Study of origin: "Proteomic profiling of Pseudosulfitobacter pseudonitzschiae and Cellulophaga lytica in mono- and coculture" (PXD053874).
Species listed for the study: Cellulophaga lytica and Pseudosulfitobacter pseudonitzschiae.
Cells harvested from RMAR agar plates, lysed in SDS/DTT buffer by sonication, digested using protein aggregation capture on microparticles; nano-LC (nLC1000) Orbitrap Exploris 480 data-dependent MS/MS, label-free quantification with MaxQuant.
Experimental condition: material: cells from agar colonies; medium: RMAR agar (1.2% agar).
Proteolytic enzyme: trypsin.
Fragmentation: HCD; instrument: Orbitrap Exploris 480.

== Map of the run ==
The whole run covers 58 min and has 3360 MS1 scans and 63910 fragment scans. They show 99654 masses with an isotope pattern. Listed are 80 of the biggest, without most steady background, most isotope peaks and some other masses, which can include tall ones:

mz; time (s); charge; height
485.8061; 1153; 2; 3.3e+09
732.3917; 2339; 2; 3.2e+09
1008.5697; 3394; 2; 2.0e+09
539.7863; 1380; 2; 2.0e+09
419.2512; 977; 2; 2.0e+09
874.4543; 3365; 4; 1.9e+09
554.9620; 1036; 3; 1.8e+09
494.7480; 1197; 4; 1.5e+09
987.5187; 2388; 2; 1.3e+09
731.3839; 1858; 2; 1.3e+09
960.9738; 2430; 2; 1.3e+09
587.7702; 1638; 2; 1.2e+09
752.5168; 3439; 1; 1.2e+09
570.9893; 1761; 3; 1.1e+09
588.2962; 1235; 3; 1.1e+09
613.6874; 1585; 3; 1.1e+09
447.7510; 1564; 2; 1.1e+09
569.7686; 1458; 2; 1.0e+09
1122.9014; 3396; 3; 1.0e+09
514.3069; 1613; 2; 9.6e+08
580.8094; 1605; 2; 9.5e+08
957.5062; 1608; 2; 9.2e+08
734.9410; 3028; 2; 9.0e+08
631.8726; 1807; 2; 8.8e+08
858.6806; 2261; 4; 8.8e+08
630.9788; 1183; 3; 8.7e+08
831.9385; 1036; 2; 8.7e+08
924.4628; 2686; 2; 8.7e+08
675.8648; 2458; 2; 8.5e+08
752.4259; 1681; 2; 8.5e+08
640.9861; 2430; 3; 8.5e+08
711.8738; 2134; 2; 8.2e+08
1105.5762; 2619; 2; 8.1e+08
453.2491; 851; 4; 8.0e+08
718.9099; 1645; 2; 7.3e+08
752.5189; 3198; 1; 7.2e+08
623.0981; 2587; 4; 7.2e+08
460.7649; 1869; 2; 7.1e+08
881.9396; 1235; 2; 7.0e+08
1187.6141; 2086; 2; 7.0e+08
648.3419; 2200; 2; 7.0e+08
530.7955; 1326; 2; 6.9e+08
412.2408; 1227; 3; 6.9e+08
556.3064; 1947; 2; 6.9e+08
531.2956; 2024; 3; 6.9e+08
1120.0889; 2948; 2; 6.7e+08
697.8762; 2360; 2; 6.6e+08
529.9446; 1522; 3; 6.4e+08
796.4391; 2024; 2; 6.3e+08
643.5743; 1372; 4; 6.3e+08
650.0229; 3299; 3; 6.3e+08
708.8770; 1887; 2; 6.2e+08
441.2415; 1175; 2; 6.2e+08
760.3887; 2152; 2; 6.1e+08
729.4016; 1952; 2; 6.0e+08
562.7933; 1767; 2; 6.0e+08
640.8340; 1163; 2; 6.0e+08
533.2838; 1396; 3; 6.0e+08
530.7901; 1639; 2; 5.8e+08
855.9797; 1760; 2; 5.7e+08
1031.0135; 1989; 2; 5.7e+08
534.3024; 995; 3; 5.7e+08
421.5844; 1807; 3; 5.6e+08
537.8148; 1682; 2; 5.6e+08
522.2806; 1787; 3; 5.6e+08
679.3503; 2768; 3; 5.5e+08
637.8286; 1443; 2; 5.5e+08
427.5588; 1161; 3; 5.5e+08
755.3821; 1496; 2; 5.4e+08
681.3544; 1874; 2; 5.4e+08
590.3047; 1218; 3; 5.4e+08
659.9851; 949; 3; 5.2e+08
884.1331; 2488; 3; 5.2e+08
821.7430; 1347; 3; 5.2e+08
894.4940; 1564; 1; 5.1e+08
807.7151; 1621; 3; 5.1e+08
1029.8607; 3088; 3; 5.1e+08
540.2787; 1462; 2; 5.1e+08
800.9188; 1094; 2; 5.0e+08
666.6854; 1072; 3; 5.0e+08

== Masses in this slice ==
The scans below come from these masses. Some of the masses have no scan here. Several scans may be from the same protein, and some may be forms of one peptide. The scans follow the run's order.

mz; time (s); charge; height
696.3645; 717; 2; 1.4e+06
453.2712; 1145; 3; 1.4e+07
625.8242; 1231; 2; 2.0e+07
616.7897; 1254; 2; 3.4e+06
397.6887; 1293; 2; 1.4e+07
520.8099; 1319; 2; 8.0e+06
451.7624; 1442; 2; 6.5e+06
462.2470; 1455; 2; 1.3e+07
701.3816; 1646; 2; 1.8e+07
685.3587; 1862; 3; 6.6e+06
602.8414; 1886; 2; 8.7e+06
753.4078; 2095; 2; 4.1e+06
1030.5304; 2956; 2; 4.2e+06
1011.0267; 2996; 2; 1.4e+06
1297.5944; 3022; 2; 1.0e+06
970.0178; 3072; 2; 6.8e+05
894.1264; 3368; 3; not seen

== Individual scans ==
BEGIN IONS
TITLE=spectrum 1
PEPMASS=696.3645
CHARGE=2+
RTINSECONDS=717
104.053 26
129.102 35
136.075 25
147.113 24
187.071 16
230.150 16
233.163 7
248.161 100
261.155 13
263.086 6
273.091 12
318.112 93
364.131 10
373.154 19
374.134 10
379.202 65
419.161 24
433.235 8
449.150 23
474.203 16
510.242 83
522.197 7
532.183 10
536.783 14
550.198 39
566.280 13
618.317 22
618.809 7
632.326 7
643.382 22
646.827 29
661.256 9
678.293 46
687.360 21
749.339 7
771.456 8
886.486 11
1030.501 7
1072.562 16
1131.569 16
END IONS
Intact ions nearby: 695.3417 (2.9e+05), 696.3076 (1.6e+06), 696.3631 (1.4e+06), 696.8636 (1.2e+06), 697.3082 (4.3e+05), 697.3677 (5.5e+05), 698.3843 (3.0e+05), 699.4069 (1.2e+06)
Assignment: unknown

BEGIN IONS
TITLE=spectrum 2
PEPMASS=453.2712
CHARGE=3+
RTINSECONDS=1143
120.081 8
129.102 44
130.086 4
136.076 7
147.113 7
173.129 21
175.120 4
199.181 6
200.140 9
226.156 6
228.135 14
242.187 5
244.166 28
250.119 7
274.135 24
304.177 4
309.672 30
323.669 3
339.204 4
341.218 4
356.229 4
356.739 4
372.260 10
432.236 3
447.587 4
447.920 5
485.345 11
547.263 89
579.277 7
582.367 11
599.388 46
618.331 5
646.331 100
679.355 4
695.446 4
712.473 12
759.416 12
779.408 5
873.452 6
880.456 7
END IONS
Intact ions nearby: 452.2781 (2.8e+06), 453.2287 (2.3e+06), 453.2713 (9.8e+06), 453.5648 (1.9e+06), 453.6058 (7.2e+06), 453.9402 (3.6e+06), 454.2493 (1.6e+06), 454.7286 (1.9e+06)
Assignment: FRQDVINLKPK
Probability correct: 99%
From: Lipolytic protein G-D-S-L family (Celly_2744, F0RAY4)
Fragment assignments: immonium F at 120.08; y1-H2O at 129.10; y1-NH3 at 130.09; y1 at 147.11; internal IN-CO at 200.14; y2-H2O at 226.16; internal IN at 228.14; internal LK at 242.19; y2 at 244.17; b4 2+ at 274.14; b2 at 304.18; b5 2+ at 323.67; internal INL at 341.22; internal NLK at 356.23; y6 2+ at 356.74; y3 at 372.26; b3 at 432.24; y4 at 485.35; b4 at 547.26; y5-NH3 at 582.37; y5 at 599.39; b5 at 646.33; y6-NH3 at 695.45; y6 at 712.47; b6 at 759.42; b7 at 873.45

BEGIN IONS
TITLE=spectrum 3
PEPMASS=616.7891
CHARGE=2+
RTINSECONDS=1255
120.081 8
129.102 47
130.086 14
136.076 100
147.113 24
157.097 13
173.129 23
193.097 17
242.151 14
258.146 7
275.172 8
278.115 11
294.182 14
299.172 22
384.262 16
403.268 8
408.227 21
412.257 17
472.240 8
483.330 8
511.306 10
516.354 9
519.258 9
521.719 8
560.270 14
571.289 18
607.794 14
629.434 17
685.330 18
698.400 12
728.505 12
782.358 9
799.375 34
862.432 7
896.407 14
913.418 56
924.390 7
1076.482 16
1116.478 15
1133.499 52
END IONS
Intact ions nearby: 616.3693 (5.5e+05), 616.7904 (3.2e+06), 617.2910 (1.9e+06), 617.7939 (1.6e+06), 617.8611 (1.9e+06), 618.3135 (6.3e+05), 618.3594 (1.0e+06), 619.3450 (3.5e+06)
Assignment: VGYNNNYNFK
Probability correct: 99%
From: Adhesin domain-containing protein (Celly_0184, F0RGJ4)
Fragment assignments: immonium F at 120.08; a2 at 129.10; y1-NH3 at 130.09; immonium Y at 136.08; y1 at 147.11; b2 at 157.10; internal YN at 278.12; y2 at 294.18; y3 at 408.23; y4 at 571.29; y5 at 685.33; y6 at 799.38; y7 at 913.42; y8 at 1076.48; y9-NH3 at 1116.48; y9 at 1133.50

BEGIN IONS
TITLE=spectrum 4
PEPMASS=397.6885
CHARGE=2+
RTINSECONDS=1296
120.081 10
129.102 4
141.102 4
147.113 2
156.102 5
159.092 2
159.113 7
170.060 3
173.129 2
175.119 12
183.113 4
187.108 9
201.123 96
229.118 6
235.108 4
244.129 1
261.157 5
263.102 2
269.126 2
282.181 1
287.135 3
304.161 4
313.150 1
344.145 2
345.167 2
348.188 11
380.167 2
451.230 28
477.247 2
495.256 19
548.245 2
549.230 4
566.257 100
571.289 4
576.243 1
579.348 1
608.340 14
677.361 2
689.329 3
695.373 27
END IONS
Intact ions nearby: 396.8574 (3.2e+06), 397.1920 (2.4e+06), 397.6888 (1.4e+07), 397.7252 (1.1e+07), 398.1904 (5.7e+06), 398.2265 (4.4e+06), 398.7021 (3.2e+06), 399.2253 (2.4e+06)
Assignment: no confident match

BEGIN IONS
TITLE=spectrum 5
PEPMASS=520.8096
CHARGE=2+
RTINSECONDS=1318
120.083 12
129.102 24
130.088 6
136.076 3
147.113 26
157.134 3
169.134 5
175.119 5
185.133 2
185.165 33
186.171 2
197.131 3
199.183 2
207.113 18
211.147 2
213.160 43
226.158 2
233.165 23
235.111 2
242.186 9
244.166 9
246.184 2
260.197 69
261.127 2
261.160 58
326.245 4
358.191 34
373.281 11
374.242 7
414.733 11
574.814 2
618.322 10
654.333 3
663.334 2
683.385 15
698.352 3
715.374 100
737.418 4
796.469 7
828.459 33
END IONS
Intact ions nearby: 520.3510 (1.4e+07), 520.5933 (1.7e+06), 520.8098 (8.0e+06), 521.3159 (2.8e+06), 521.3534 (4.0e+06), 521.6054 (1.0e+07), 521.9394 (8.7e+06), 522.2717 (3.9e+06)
Assignment: VILPVSQER
Probability correct: 98%
From: Diadenylate cyclase (dacA, F0RGE8)
Fragment assignments: internal PV-CO at 169.13; y1 at 175.12; a2 at 185.17; a2 13C at 186.17; internal PV at 197.13; b2 at 213.16; b3 at 326.25; y6 2+ at 358.19; y7 2+ at 414.73; y5 at 618.32; y6-NH3 at 698.35; y6 at 715.37; y7 at 828.46

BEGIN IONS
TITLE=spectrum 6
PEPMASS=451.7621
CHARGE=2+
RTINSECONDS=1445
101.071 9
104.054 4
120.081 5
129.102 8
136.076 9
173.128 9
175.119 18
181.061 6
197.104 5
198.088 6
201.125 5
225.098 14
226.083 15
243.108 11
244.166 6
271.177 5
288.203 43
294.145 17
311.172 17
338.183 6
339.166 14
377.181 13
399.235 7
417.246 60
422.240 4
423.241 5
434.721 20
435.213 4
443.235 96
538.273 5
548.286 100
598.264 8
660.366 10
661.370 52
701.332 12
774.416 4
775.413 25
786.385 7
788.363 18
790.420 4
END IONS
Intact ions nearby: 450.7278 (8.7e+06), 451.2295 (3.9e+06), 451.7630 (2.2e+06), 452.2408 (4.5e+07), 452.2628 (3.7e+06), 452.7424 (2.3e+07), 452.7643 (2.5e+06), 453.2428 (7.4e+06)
Assignment: unknown

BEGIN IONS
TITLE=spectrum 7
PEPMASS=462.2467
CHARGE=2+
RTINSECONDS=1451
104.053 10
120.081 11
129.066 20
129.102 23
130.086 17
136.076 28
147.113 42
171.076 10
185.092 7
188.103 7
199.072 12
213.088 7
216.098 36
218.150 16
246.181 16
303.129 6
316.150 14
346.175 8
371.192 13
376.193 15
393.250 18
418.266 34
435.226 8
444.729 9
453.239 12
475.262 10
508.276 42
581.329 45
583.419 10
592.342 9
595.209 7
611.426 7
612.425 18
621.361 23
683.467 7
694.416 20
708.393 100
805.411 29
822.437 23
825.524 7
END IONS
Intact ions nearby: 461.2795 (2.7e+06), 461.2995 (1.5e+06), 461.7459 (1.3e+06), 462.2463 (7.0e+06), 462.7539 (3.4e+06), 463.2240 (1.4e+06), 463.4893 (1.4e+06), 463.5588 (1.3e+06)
Assignment: TNSLDFVK
Probability correct: 99%
From: Diadenylate cyclase (dacA, F0RGE8)
Fragment assignments: immonium F at 120.08; y1-H2O at 129.10; y1-NH3 at 130.09; y1 at 147.11; a2 at 188.10; b2-NH3 at 199.07; b2 at 216.10; y2 at 246.18; b3 at 303.13; internal SLD at 316.15; y3 at 393.25; precursor-H2O 2+ at 453.24; y4 at 508.28; y5 at 621.36; y6 at 708.39; y7-NH3 at 805.41; y7 at 822.44

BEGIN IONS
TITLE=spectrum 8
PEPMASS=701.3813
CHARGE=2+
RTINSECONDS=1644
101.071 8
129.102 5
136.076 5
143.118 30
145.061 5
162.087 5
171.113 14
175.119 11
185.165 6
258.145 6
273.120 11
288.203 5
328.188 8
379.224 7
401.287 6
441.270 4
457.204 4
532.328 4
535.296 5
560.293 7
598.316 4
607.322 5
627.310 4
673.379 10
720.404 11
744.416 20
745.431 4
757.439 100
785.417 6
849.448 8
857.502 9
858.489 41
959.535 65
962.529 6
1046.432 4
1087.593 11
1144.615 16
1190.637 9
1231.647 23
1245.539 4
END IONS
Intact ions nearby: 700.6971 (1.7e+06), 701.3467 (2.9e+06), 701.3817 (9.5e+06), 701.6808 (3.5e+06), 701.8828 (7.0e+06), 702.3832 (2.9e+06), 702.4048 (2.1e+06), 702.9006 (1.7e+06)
Assignment: GISGQTTPQMLIR
Probability correct: 99%
From: Lipolytic protein G-D-S-L family (Celly_2744, F0RAY4)
Fragment assignments: immonium Q at 101.07; a2 at 143.12; internal SG at 145.06; b2 at 171.11; y1 at 175.12; b3 at 258.15; internal SGQ at 273.12; y2 at 288.20; y6 2+ at 379.22; y3 at 401.29; y4 at 532.33; y9-H2O 2+ at 535.30; y11-H2O 2+ at 607.32; b7-H2O at 627.31; y6 at 757.44; y7 at 858.49; y8 at 959.54; y9 at 1087.59; y10 at 1144.62; y11 at 1231.65

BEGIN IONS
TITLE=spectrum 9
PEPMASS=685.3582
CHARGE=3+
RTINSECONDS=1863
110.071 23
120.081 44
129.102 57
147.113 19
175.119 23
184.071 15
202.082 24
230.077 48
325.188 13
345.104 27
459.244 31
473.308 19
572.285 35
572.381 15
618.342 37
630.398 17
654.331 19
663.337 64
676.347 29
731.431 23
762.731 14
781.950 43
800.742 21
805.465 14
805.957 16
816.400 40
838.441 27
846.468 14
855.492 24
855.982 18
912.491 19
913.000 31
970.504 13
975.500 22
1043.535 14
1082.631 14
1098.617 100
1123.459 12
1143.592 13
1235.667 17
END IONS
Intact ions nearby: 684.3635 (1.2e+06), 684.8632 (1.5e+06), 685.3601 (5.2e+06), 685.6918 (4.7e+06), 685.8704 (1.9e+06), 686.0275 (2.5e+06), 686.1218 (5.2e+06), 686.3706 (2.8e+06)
Assignment: NDDFTILHPDNTVVVQVK
Probability correct: 99%
From: Large ribosomal subunit protein bL25 (rplY, F0RBH4)
Fragment assignments: immonium H at 110.07; immonium F at 120.08; y1-H2O at 129.10; y1 at 147.11; a2 at 202.08; b2 at 230.08; b3 at 345.10; y4 at 473.31; y5 at 572.38; y11 2+ at 618.34; y13 2+ at 731.43; y14 2+ at 781.95; y15-H2O 2+ at 846.47; y15 2+ at 855.49; y16 2+ at 913.00; y17 2+ at 970.50; y10 at 1098.62; y11 at 1235.67

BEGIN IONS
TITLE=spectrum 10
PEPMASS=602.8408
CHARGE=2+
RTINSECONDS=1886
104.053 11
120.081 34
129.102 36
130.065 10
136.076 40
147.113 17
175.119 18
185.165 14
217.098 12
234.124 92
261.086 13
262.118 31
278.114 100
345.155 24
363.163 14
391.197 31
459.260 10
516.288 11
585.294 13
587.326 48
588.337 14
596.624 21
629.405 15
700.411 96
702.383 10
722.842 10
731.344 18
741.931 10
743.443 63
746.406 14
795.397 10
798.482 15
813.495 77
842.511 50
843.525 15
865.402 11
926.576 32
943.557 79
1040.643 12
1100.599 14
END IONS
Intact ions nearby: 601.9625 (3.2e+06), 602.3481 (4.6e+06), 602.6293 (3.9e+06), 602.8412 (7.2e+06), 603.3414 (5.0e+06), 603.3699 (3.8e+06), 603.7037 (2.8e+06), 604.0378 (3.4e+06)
Assignment: NFTVNANALLK
Probability correct: 99%
From: Adhesin domain-containing protein (Celly_0184, F0RGJ4)
Fragment assignments: immonium F at 120.08; y1-H2O at 129.10; y1 at 147.11; a2 at 234.12; b2 at 262.12; b3-H2O at 345.16; b3 at 363.16; y6 at 629.41; y7 at 743.44; y8 at 842.51; y9 at 943.56

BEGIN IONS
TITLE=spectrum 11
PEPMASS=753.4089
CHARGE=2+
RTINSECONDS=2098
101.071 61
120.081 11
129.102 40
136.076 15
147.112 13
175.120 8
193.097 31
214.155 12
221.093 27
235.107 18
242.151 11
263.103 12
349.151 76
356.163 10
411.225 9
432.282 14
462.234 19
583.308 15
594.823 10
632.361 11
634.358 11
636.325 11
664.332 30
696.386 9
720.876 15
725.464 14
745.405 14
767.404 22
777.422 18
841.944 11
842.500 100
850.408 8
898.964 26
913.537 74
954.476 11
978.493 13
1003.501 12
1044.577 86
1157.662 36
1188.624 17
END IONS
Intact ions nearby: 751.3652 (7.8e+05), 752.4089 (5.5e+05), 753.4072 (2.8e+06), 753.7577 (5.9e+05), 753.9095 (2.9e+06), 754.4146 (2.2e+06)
Assignment: GYQIMAPLAETAIK
Probability correct: 99%
From: Lipolytic protein G-D-S-L family (Celly_2744, F0RAY4)
Fragment assignments: immonium Q at 101.07; y1-H2O at 129.10; immonium Y at 136.08; y1 at 147.11; a2 at 193.10; internal QI-CO at 214.16; b2 at 221.09; internal QI at 242.15; b3 at 349.15; internal PLAE at 411.23; y4 at 432.28; b4 at 462.23; internal PLAETA at 583.31; y6 at 632.36; y12-H2O 2+ at 634.36; y8 at 842.50; y9 at 913.54; y10 at 1044.58; y11 at 1157.66

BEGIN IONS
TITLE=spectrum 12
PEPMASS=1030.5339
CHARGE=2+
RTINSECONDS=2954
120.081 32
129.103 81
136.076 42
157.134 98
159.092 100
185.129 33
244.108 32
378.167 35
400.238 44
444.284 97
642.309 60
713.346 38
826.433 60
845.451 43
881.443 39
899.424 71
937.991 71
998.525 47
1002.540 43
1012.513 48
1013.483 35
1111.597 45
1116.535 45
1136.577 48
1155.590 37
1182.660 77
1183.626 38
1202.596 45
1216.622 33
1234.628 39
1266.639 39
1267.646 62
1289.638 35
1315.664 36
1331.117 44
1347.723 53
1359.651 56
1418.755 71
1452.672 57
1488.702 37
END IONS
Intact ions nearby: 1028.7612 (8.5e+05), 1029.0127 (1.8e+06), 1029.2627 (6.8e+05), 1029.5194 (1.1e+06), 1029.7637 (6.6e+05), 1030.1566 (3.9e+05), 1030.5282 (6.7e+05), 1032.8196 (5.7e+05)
Assignment: no reliable match

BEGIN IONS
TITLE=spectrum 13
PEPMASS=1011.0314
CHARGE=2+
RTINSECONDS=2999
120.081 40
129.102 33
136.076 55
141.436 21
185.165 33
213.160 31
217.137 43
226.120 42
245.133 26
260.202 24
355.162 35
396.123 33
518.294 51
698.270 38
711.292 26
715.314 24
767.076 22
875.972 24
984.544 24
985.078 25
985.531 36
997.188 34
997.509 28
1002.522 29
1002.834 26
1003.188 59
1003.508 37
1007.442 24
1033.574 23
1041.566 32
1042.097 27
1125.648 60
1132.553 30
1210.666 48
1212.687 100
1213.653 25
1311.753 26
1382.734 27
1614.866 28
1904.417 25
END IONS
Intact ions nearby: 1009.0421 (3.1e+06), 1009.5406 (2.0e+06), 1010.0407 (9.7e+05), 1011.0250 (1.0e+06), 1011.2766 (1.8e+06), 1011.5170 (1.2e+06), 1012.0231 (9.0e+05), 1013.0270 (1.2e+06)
Assignment: unassigned

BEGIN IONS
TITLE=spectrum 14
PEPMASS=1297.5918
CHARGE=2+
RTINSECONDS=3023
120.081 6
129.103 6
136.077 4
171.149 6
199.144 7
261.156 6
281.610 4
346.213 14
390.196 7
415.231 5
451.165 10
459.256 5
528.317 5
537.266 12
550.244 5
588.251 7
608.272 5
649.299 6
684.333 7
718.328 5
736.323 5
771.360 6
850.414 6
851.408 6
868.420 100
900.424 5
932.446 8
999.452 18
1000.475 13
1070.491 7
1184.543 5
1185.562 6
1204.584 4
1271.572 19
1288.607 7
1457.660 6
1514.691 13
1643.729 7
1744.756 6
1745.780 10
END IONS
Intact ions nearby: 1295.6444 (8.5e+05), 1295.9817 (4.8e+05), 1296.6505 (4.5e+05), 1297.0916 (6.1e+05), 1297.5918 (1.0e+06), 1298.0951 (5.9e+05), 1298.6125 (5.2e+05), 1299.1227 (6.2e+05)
Assignment: VVFMGN[Deamidated]SITEGWSNAMPSFFENK with an M+1 precursor
Probability correct: 90%
From: Lipolytic protein G-D-S-L family (Celly_2744, F0RAY4)
Fragment assignments: immonium F at 120.08; y1-H2O at 129.10; a2 at 171.15; b2 at 199.14; y2 at 261.16; b3 at 346.21; y3 at 390.20; internal FMGN[Deamidated] at 451.17; y4 at 537.27; internal PSFFE at 608.27; b6 at 649.30; y5 at 684.33; b7-H2O at 718.33; b7 at 736.32; y6 at 771.36; y7-H2O at 850.41; y7-NH3 at 851.41; y7 at 868.42; b9-H2O at 932.45; y8 at 999.45; y9 at 1070.49; y10 at 1184.54; y11 at 1271.57; y12 at 1457.66; y13 at 1514.69; y14 at 1643.73; y15 at 1744.76

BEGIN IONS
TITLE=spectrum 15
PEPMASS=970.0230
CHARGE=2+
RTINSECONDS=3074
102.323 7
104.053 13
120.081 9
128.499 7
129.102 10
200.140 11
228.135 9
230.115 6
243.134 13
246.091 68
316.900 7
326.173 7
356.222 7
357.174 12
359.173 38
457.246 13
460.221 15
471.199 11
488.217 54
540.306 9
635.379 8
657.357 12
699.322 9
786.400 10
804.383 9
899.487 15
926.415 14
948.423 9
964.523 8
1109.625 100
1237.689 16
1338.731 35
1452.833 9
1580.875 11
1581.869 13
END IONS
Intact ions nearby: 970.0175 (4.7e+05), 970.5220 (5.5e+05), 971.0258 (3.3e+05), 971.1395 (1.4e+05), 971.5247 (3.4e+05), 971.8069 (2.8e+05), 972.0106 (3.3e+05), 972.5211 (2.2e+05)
Assignment: MNIEITQPILESIFYK
Probability correct: 99%
From: Diadenylate cyclase (dacA, F0RGE8)
Fragment assignments: immonium M at 104.05; immonium F at 120.08; y1-H2O at 129.10; internal NI-CO at 200.14; internal NI at 228.14; internal TQ at 230.12; internal IE at 243.13; b2 at 246.09; b3 at 359.17; y3 at 457.25; a4 at 460.22; b4-NH3 at 471.20; b4 at 488.22; internal PILES at 540.31; y5 at 657.36; y6 at 786.40; y7 at 899.49; y9 at 1109.63; y10 at 1237.69; y11 at 1338.73; y13 at 1580.88; y13 13C at 1581.87

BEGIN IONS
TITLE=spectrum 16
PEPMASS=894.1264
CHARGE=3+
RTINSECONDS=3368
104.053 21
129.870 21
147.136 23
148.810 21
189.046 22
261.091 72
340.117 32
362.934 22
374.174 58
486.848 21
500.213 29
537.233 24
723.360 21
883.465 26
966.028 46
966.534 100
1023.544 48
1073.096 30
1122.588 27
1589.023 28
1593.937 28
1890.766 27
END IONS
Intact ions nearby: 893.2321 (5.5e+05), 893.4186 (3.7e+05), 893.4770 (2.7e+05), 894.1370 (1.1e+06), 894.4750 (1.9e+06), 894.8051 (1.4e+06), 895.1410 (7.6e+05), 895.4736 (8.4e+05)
Assignment: not identified

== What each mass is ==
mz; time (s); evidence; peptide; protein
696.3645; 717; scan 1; no label; -
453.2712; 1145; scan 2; FRQDVINLKPK; Lipolytic protein G-D-S-L family (F0RAY4)
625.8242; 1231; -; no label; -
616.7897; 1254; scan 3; VGYNNNYNFK; Adhesin domain-containing protein (F0RGJ4)
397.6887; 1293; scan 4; no label; -
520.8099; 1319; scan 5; VILPVSQER; dacA
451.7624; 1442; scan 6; no label; -
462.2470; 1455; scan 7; TNSLDFVK; dacA
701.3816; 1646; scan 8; GISGQTTPQMLIR; Lipolytic protein G-D-S-L family (F0RAY4)
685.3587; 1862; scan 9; NDDFTILHPDNTVVVQVK; rplY
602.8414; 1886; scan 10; NFTVNANALLK; Adhesin domain-containing protein (F0RGJ4)
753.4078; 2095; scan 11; GYQIMAPLAETAIK; Lipolytic protein G-D-S-L family (F0RAY4)
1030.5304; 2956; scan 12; no label; -
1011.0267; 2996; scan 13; no label; -
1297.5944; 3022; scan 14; VVFMGN[Deamidated]SITEGWSNAMPSFFENK with an M+1 precursor; Lipolytic protein G-D-S-L family (F0RAY4)
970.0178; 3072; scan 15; MNIEITQPILESIFYK; dacA
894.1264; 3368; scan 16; no label; -

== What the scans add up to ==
- Scans 2, 8, 11 and 14: 4 peptides of Lipolytic protein G-D-S-L family (Celly_2744, F0RAY4). These scans cover residues 34-56, 62-85 and 196-209 of its 214 residues.
- Scans 3 and 10: 2 peptides of Adhesin domain-containing protein (Celly_0184, F0RGJ4). These scans cover residues 38-48 and 292-301 of its 358 residues.
- Scans 5, 7 and 15: 3 peptides of Diadenylate cyclase (dacA, F0RGE8). These scans cover residues 144-151, 157-172 and 193-201 of its 262 residues.